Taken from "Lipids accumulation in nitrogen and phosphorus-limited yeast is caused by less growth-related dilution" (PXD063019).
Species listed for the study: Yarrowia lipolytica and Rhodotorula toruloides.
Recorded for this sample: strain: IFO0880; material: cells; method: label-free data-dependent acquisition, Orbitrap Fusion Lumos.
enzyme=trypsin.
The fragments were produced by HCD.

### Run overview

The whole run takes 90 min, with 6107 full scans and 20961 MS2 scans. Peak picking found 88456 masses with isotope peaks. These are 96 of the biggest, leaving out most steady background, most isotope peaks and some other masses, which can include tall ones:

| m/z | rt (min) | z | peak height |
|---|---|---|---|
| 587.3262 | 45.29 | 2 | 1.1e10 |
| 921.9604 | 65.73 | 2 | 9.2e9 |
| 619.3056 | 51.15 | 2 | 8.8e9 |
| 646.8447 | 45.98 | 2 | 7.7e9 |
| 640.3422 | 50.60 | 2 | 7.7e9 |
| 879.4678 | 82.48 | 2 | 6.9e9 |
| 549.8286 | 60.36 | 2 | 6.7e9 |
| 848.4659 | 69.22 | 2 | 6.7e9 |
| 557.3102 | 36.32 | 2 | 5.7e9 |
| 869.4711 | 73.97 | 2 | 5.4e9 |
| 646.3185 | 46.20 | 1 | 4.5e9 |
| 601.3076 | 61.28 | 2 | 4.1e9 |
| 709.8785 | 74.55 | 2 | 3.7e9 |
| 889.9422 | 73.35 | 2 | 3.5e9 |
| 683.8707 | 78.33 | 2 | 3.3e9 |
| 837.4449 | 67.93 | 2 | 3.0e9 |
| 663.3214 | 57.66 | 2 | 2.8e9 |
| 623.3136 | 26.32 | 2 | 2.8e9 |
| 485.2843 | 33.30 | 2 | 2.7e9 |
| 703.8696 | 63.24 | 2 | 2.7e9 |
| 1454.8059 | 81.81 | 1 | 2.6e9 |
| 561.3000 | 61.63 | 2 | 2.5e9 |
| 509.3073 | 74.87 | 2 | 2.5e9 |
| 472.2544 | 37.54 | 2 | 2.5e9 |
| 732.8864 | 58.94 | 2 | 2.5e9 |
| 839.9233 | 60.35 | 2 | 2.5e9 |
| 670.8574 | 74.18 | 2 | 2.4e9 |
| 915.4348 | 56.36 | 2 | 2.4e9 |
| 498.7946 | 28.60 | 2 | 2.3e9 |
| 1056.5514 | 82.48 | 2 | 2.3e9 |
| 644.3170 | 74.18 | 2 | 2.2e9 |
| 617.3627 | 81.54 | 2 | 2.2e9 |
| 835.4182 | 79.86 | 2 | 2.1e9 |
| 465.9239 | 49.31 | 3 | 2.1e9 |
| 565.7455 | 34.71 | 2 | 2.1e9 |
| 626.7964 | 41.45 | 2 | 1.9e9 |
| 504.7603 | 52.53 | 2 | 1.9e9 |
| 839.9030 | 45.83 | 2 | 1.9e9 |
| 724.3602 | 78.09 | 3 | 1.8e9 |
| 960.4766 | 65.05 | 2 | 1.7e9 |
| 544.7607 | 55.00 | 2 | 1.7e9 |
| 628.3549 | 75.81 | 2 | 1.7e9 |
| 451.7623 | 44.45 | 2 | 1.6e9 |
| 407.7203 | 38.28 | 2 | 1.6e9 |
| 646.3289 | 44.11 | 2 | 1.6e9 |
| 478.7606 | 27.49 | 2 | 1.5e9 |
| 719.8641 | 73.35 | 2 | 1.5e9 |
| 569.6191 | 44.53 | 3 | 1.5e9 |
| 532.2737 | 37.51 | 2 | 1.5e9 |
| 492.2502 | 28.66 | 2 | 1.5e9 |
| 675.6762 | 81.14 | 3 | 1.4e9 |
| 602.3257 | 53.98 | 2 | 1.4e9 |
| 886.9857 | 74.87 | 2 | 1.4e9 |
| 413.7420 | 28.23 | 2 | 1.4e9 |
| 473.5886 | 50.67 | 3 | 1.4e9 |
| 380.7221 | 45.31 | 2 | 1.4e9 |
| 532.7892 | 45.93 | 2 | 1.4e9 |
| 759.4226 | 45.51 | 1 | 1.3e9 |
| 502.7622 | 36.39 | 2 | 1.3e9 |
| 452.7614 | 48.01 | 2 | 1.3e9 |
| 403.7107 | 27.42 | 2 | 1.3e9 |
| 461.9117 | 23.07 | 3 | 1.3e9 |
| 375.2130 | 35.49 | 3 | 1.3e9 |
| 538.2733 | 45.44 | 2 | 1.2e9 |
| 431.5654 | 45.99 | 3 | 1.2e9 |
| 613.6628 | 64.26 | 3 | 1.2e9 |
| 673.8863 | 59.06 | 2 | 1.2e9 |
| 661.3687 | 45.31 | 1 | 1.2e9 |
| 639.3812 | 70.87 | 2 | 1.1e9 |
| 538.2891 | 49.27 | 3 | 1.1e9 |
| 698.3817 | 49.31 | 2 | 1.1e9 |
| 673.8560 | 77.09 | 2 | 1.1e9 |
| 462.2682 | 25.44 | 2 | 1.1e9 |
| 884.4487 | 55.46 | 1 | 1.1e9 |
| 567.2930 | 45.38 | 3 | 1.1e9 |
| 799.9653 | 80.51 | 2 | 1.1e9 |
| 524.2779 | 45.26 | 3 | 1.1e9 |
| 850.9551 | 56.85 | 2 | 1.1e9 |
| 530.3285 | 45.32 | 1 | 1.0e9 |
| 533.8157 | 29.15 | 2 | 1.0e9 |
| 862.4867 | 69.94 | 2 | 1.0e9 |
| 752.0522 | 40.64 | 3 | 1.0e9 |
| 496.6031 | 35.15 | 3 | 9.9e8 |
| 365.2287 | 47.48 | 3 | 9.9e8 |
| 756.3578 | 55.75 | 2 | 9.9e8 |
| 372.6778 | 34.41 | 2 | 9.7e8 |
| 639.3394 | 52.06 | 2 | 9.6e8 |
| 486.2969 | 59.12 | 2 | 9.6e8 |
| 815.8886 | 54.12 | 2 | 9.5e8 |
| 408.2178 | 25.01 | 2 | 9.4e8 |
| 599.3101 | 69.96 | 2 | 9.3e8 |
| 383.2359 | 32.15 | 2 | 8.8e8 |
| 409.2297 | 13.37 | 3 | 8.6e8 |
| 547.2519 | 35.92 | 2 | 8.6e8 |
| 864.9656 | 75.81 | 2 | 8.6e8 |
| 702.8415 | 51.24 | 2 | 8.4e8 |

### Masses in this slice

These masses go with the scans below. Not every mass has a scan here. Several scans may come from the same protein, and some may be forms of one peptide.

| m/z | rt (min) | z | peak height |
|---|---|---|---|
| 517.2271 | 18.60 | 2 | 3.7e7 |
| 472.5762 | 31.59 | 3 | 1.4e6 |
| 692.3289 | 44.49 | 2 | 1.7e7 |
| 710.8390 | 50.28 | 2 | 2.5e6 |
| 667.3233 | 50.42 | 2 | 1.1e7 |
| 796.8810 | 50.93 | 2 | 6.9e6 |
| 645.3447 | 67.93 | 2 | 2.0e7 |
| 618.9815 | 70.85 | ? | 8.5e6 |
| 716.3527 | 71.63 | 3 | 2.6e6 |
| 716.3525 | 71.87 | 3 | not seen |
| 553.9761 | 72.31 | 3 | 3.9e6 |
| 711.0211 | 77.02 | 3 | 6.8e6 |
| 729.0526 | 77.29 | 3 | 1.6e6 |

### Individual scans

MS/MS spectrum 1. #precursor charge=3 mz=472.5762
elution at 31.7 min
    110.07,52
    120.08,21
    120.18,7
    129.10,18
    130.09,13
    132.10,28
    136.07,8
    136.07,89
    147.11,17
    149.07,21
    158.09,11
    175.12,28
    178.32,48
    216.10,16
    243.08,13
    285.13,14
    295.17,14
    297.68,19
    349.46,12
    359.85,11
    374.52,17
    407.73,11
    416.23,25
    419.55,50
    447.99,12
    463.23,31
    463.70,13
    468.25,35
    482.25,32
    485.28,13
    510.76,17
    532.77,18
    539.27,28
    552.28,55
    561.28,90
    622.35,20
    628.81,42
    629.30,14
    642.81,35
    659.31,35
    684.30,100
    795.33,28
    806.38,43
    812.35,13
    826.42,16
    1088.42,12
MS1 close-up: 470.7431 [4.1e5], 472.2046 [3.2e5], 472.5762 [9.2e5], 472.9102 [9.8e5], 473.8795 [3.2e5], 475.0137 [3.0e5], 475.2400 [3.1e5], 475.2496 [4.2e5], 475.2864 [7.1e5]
Ion assignments: 132.10: y1 +I, 295.17: y2 +Y, 485.28: b4, 622.35: b5 +H, 826.42: b7 +FG, 482.25: b8++ +H, 532.77: b9++ +T, 561.28: b10++ +G, 642.81: b11++ +Y, 629.30: y6-H2O, 468.25: b4-NH3, 552.28: b10-H2O++, 285.13: int. HF, 110.07: Imm-H, 120.08: Imm-F, 136.07: Imm-Y
Match: LRTNHFGHTGYI (99%)
Protein: Putative CPC2 protein (AAT19DRAFT_9909, A0A2T0A1B8)

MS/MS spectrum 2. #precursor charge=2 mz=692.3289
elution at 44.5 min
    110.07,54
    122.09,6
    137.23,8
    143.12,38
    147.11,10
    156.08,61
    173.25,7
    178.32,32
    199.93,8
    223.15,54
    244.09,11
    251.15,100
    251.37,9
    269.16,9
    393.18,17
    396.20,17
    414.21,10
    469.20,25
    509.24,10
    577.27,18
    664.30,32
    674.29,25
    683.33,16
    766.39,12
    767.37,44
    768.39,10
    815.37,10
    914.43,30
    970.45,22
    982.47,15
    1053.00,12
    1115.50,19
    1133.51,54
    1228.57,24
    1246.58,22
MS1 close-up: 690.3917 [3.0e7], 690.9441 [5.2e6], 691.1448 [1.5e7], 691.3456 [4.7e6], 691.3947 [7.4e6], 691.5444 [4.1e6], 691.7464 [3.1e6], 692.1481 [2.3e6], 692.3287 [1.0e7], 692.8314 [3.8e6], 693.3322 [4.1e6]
Ion assignments: 156.08: y1 +H, 269.16: y2 +I, 970.45: y9, 1133.51: y10 +Y, 1246.58: y11 +L, 251.15: b2 +HL, 414.21: b3 +Y, 1115.50: b10, 1228.57: b11 +I, 396.20: b3-H2O, 223.15: a2, 683.33: precursor-H2O++, 244.09: int. AGD, 110.07: Imm-H
Match: HLYSLEAGDEIH (80%) / none of these (20%)
Protein: Putative CPC2 protein (AAT19DRAFT_9909, A0A2T0A1B8), if the peptide is right

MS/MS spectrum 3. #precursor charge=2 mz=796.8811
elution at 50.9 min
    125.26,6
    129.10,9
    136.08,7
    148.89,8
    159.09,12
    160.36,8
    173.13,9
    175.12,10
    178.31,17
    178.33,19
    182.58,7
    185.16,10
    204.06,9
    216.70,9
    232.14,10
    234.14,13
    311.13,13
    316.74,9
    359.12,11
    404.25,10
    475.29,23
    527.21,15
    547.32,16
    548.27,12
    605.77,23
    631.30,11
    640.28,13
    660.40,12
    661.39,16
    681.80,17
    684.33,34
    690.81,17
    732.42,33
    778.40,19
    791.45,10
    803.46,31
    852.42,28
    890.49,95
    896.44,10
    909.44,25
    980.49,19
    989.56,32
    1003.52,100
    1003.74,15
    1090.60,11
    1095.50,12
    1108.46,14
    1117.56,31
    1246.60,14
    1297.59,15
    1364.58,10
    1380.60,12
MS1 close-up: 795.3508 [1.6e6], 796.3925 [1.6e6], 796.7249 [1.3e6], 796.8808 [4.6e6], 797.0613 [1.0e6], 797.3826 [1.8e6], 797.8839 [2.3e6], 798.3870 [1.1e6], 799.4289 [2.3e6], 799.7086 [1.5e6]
Ion assignments: 175.12: y1 +R, 547.32: y5, 660.40: y6 +I, 791.45: y7 +M, 1003.52: y9 +PD, 1117.56: y10 +N, 1246.60: y11 +E
Match: ATSSENPDMILTASR (99%)
Protein: Putative CPC2 protein (AAT19DRAFT_9909, A0A2T0A1B8)

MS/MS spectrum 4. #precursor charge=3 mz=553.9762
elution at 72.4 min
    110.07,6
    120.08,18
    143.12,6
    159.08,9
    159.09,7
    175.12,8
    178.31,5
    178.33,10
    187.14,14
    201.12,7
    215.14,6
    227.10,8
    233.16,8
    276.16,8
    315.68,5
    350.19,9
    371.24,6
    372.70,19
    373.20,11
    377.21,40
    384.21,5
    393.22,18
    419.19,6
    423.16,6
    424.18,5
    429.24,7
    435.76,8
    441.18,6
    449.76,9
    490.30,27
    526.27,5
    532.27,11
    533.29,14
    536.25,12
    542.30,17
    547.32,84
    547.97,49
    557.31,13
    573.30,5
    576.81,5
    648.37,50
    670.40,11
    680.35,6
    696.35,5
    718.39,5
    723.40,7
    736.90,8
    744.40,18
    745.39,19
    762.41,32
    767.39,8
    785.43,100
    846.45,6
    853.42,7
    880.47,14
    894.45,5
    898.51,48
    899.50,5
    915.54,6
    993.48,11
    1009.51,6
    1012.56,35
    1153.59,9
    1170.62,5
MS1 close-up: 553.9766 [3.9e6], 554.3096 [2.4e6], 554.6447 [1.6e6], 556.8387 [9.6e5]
Ion assignments: 175.12: y1 +R, 276.16: y2 +T, 377.21: y3 +T, 490.30: y4 +L, 547.32: y5 +G, 648.37: y6 +T, 762.41: y7 +N, 215.14: b2 +TL, 371.24: b3 +R, 670.40: b5 +LW, 785.43: b6 +D, 393.22: b6++, 898.51: b7 +L, 449.76: b7++, 1012.56: b8 +N, 557.31: b9++ +T, 1170.62: b10 +G, 315.68: y6-H2O++, 744.40: y7-H2O, 745.39: y7-NH3, 372.70: y7-H2O++, 373.20: y7-NH3++, 429.24: y8-H2O++, 384.21: b6-H2O++, 1153.59: b10-NH3, 576.81: b10-H2O++, 187.14: a2, 547.97: precursor-H2O+++, 159.08: int. TG, 159.09: Imm-W
Match: TLRLWDLNTGLTTR (99%)
Protein: Putative CPC2 protein (AAT19DRAFT_9909, A0A2T0A1B8)

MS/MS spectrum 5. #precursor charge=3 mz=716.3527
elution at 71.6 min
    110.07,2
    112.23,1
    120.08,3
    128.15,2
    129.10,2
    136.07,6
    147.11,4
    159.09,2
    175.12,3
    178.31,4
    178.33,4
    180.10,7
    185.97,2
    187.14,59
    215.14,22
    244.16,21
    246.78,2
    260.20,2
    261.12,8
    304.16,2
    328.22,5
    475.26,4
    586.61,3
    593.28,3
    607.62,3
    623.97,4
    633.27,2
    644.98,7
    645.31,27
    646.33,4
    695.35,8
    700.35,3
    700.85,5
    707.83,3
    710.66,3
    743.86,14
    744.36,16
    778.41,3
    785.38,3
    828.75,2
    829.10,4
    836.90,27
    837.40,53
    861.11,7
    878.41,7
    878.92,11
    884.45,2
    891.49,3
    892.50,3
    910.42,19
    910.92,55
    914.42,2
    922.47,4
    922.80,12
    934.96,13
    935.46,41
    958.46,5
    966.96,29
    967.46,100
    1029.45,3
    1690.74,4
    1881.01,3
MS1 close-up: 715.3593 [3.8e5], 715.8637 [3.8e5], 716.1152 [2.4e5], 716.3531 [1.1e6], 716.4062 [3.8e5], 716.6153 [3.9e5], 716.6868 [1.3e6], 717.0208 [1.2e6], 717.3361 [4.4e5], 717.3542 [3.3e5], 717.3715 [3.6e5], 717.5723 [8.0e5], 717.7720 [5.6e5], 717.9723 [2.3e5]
Ion assignments: 147.11: y1 +K, 244.16: y2 +P, 785.38: y7, 914.42: y8 +E, 1029.45: y9 +D, 593.28: y10++ +R, 700.35: y12++ +LT, 743.86: y13++ +S, 836.90: y14++ +W, 910.42: y15++ +M(ox), 966.96: y16++ +I, 644.98: y16+++, 215.14: b2 +TI, 328.22: b3 +I, 475.26: b4 +M(ox), 129.10: y1-H2O, 878.41: y15-CH4SO++, 934.96: y16-CH4SO++, 958.46: y16-NH3++, 187.14: a2, 120.08: Imm-F, 136.07: Imm-Y, 159.09: Imm-W, 700.85: y12++ iso1, 744.36: y13++ iso1, 837.40: y14++ iso1, 878.92: y15-CH4SO++ iso1
Match: TIIM(ox)WSLTRDESSFGYPK (99%)
Protein: Putative CPC2 protein (AAT19DRAFT_9909, A0A2T0A1B8)

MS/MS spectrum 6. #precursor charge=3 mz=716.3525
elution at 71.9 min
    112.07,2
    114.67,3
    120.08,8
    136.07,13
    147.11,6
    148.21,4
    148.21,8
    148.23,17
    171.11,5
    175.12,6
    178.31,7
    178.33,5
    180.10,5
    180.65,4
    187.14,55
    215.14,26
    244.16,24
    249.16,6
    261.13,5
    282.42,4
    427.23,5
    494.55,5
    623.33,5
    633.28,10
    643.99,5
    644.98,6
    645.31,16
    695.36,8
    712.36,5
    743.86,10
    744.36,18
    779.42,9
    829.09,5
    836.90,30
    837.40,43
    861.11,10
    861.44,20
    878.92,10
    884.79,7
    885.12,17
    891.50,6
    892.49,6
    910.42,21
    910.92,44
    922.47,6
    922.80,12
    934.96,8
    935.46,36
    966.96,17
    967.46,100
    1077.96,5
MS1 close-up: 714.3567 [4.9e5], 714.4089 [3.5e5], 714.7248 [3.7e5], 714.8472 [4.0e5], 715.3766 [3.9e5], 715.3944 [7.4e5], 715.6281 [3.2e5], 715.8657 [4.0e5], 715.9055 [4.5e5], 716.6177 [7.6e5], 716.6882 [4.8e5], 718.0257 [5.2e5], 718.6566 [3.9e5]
Same precursor as scan 5 and at about the same time. The peaks in common include scan 5's b2, y1, y2, y13++, y14++, y15++, y16++ and y16+++.
Ion assignments: 147.11: y1 +K, 244.16: y2 +P, 743.86: y13++, 836.90: y14++ +W, 910.42: y15++ +M(ox), 966.96: y16++ +I, 644.98: y16+++, 215.14: b2 +TI, 861.44: b7, 934.96: y16-CH4SO++, 187.14: a2, 120.08: Imm-F, 136.07: Imm-Y, 744.36: y13++ iso1, 837.40: y14++ iso1, 910.92: y15++ iso1
Match: TIIM(ox)WSLTRDESSFGYPK (90%)
Protein: Putative CPC2 protein (AAT19DRAFT_9909, A0A2T0A1B8)

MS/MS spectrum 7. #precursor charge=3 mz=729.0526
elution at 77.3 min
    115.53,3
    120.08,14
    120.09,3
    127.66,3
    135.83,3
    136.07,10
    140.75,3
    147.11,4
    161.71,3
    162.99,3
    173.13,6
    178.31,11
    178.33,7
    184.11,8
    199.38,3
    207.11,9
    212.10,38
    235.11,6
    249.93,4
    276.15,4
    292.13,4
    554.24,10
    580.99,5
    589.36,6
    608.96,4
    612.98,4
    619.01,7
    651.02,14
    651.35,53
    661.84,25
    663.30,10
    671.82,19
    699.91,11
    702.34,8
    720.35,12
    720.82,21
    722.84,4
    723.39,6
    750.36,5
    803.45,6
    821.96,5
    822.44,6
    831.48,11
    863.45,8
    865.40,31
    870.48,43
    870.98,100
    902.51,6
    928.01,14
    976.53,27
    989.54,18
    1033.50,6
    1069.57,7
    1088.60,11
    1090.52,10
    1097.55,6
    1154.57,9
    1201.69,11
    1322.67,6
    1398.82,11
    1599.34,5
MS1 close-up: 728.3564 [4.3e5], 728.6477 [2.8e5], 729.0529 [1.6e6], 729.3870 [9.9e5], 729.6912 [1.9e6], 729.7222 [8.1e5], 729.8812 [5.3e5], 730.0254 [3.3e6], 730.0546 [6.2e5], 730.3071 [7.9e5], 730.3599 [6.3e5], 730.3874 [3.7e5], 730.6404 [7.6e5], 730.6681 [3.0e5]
Ion assignments: 147.11: y1 +K, 173.13: y3++ +VV, 831.48: y7, 902.51: y8 +A, 989.54: y9 +S, 1088.60: y10 +V, 1201.69: y11 +I, 821.96: y15++, 870.48: y16++ +P, 651.02: y18+++ +PN, 235.11: b2 +FS, 1097.55: b10, 207.11: a2, 723.39: precursor-NH3+++, 554.24: int. PNPMN, 120.08: Imm-F
Match: FSPNPMNPVIVSAGWDKVVK (99%)
Protein: Putative CPC2 protein (AAT19DRAFT_9909, A0A2T0A1B8)
Another precursor seems to contribute: VRTDETYPAGFM(ox)DVISIEK (3+, m/z 729.69): 589.36: y5, 702.34: b6, 803.45: y7, 865.40: b7, 1090.52: b10, 1154.57: y10, 1322.67: y12

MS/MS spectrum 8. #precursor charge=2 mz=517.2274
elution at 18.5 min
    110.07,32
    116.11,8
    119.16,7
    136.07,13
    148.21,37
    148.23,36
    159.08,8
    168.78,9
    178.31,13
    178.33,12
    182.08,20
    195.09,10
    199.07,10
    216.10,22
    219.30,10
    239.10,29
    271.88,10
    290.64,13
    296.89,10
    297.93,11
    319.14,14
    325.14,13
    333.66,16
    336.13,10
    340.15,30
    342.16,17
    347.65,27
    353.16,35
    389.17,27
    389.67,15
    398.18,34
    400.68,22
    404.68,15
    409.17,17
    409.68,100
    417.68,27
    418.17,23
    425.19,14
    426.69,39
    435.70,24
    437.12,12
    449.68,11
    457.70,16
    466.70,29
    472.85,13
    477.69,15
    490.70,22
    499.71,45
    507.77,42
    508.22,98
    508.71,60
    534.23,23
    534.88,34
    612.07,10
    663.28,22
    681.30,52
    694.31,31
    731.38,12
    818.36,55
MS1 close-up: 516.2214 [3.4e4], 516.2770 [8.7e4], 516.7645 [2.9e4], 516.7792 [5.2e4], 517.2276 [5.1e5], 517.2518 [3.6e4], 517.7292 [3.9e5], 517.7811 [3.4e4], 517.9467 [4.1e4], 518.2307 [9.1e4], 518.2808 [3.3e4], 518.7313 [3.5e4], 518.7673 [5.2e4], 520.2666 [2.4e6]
Ion assignments: 182.08: y1 +Y, 239.10: y2 +G, 340.15: y3 +T, 534.23: y5 +GH, 681.30: y6 +F, 818.36: y7 +H, 409.68: y7++, 466.70: y8++ +N, 216.10: b2 +TN, 353.16: b3 +H, 694.31: b6 +FGH, 347.65: b6++, 398.18: b7++ +T, 426.69: b8++ +G, 663.28: y6-H2O, 400.68: y7-H2O++, 457.70: y8-H2O++, 199.07: b2-NH3, 336.13: b3-NH3, 389.17: b7-H2O++, 389.67: b7-NH3++, 417.68: b8-H2O++, 418.17: b8-NH3++, 508.22: precursor-H2O++, 508.71: precursor-NH3++, 159.08: int. TG, 195.09: int. GH, 342.16: int. HFG, 110.07: Imm-H, 136.07: Imm-Y
Match: TNHFGHTGY (99%)
Protein: Putative CPC2 protein (AAT19DRAFT_9909, A0A2T0A1B8)

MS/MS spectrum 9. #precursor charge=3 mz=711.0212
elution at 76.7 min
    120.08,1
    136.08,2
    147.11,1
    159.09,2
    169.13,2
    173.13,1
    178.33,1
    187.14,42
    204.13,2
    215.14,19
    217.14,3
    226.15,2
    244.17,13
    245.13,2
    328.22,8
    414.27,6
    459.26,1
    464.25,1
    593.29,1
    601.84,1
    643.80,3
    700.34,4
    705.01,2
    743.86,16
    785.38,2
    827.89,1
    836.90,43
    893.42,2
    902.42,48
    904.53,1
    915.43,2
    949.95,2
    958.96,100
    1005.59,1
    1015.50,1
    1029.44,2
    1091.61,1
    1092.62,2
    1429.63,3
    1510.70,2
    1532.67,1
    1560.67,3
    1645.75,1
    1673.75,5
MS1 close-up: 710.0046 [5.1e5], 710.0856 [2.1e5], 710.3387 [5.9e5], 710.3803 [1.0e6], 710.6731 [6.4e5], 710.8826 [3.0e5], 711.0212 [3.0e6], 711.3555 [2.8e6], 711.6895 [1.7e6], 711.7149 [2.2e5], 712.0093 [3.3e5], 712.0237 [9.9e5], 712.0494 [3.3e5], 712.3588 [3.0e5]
Against scan 6, the neutral mass is about 15.99 Da lighter. The peaks in common include that scan's b2, y1, y2, y13++ and y14++. Moved by the same mass, divided by the ion's charge: that scan's y15++ to 902.42, y16++ to 958.96.
Ion assignments: 147.11: y1 +K, 244.17: y2 +P, 464.25: y4 +GY, 785.38: y7 +SSF, 1029.44: y9 +DE, 593.29: y10++ +R, 643.80: y11++ +T, 700.34: y12++ +L, 743.86: y13++ +S, 836.90: y14++ +W, 902.42: y15++ +M, 958.96: y16++ +I, 1015.50: y17++ +I, 215.14: b2 +TI, 328.22: b3 +I, 459.26: b4 +M, 226.15: y2-H2O, 827.89: y14-H2O++, 893.42: y15-H2O++, 949.95: y16-H2O++, 187.14: a2, 705.01: precursor-H2O+++, 217.14: int. IM-CO, 245.13: int. IM, 120.08: Imm-F, 136.08: Imm-Y, 159.09: Imm-W
Match: TIIMWSLTRDESSFGYPK (99%)
Protein: Putative CPC2 protein (AAT19DRAFT_9909, A0A2T0A1B8)

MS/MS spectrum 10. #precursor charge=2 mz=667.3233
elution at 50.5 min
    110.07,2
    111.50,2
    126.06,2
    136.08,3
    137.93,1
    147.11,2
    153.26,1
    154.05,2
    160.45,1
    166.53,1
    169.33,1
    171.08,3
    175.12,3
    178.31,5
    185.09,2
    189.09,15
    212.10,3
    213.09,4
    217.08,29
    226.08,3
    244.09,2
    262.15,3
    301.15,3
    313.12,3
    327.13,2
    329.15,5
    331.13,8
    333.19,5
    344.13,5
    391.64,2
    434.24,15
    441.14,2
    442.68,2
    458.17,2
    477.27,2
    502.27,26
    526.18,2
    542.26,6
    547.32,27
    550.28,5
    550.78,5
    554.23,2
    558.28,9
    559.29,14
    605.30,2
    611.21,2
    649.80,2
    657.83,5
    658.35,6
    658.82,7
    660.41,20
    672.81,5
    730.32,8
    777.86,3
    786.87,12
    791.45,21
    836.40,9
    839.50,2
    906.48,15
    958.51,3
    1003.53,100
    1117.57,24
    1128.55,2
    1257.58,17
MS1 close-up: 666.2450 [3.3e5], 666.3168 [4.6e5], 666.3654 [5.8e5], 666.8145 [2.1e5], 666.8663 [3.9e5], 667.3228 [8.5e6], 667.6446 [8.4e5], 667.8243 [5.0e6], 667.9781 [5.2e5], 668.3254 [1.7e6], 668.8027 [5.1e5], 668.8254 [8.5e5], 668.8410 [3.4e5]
Against scan 3, the neutral mass is about 259.12 Da lighter. Shared peaks include scan 3's y1, y5, y6, y7, y9 and y10.
Ion assignments: 175.12: y1 +R, 262.15: y2 +S, 333.19: y3 +A, 434.24: y4 +T, 547.32: y5 +L, 660.41: y6 +I, 791.45: y7 +M, 906.48: y8 +D, 1003.53: y9 +P, 502.27: y9++, 1117.57: y10 +N, 559.29: y10++, 217.08: b2 +SE, 331.13: b3 +N, 550.28: y10-H2O++, 550.78: y10-NH3++, 313.12: b3-H2O, 526.18: b5-NH3, 189.09: a2, 658.82: precursor-NH3++, 185.09: int. PD-CO, 212.10: int. NP, 213.09: int. PD, 226.08: int. EN-H2O, 244.09: int. EN, 327.13: int. NPD, 344.13: int. PDM, 458.17: int. NPDM
Match: SENPDMILTASR (99%)
Protein: Putative CPC2 protein (AAT19DRAFT_9909, A0A2T0A1B8)

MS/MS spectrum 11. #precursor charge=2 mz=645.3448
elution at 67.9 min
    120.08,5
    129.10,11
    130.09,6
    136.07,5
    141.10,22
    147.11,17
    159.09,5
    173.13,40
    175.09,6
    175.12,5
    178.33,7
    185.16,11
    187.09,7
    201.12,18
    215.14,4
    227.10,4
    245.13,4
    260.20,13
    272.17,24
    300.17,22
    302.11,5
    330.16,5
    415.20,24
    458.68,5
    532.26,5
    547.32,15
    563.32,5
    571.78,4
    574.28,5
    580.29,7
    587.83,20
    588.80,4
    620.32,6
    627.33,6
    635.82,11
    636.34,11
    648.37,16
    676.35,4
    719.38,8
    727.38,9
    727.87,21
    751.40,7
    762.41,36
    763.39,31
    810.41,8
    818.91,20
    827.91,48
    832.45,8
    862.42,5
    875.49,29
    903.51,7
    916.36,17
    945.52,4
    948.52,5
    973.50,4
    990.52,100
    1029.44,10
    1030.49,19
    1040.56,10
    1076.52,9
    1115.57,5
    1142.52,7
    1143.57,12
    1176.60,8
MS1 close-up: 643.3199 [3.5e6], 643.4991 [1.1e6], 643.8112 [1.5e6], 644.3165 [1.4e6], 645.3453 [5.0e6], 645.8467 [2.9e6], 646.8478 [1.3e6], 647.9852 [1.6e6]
Against scan 4, this peptide measures about 370.23 Da lighter. The peaks in common include scan 4's y1, y5, y6 and y7. Moved by the same mass: scan 4's b5 to 300.17 (b2 here), b6 to 415.20 (b3 here).
Ion assignments: 175.12: y1 +R, 547.32: y5, 648.37: y6 +T, 762.41: y7 +N, 875.49: y8 +L, 990.52: y9 +D, 1176.60: y10 +W, 588.80: y10++, 300.17: b2 +LW, 415.20: b3 +D, 1115.57: b10, 580.29: y10-NH3++, 272.17: a2, 636.34: precursor-H2O++, 159.09: Imm-W
Match: LWDLNTGLTTR (99%)
Protein: Putative CPC2 protein (AAT19DRAFT_9909, A0A2T0A1B8)

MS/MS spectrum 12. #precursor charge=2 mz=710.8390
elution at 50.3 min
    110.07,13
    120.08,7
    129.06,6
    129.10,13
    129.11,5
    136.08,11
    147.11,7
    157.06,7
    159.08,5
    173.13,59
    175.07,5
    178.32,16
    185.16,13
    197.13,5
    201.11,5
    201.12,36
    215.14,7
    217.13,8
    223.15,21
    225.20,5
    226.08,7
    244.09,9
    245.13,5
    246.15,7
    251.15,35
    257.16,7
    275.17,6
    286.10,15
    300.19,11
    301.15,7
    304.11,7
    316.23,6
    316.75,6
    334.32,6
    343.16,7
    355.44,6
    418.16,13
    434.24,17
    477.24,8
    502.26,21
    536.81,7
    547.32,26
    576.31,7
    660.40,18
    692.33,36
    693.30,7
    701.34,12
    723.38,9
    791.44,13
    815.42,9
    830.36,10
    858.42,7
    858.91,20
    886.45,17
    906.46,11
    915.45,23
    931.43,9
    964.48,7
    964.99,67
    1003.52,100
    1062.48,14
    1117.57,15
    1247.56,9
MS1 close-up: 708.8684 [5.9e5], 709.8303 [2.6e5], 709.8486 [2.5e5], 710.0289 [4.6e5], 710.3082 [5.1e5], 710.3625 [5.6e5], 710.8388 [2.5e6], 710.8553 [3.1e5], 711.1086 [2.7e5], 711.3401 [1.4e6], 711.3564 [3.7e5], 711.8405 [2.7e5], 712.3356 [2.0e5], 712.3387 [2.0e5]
Against scan 10, the neutral mass is about 87.03 Da heavier. Shared peaks include scan 10's y4, y5, y6, y7, y8, y9, y9++ and y10. Shifted by that mass: scan 10's b2 to 304.11 (b3 here), b3 to 418.16 (b4 here).
Ion assignments: 434.24: y4, 547.32: y5 +L, 660.40: y6 +I, 791.44: y7 +M, 906.46: y8 +D, 1003.52: y9 +P, 502.26: y9++, 1117.57: y10 +N, 175.07: b2 +SS, 304.11: b3 +E, 418.16: b4 +N, 157.06: b2-H2O, 286.10: b3-H2O
Match: SSENPDMILTASR (99%)
Protein: Putative CPC2 protein (AAT19DRAFT_9909, A0A2T0A1B8)

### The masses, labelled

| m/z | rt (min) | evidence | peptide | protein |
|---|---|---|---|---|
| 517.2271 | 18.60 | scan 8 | TNHFGHTGY | Putative CPC2 protein (A0A2T0A1B8) |
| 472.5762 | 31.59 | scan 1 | LRTNHFGHTGYI | Putative CPC2 protein (A0A2T0A1B8) |
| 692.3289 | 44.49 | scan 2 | HLYSLEAGDEIH (uncertain) | Putative CPC2 protein (A0A2T0A1B8), if the peptide is right |
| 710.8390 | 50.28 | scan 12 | SSENPDMILTASR | Putative CPC2 protein (A0A2T0A1B8) |
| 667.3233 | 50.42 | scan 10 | SENPDMILTASR | Putative CPC2 protein (A0A2T0A1B8) |
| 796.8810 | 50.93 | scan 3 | ATSSENPDMILTASR | Putative CPC2 protein (A0A2T0A1B8) |
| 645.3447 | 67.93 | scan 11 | LWDLNTGLTTR | Putative CPC2 protein (A0A2T0A1B8) |
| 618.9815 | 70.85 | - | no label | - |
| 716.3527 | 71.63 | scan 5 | TIIM(ox)WSLTRDESSFGYPK | Putative CPC2 protein (A0A2T0A1B8) |
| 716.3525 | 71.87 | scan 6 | TIIM(ox)WSLTRDESSFGYPK | Putative CPC2 protein (A0A2T0A1B8) |
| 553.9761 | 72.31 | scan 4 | TLRLWDLNTGLTTR | Putative CPC2 protein (A0A2T0A1B8) |
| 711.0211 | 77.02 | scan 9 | TIIMWSLTRDESSFGYPK | Putative CPC2 protein (A0A2T0A1B8) |
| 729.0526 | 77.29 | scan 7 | FSPNPMNPVIVSAGWDKVVK | Putative CPC2 protein (A0A2T0A1B8) |

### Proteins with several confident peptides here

- Scans 1, 3, 4, 5, 6, 7, 8, 9, 10, 11 and 12: 9 peptides of Putative CPC2 protein (AAT19DRAFT_9909, A0A2T0A1B8). These scans cover residues 22-36, 39-56, 86-99, 156-175 and 184-195 of its 313 residues. Scan 2 may belong here too.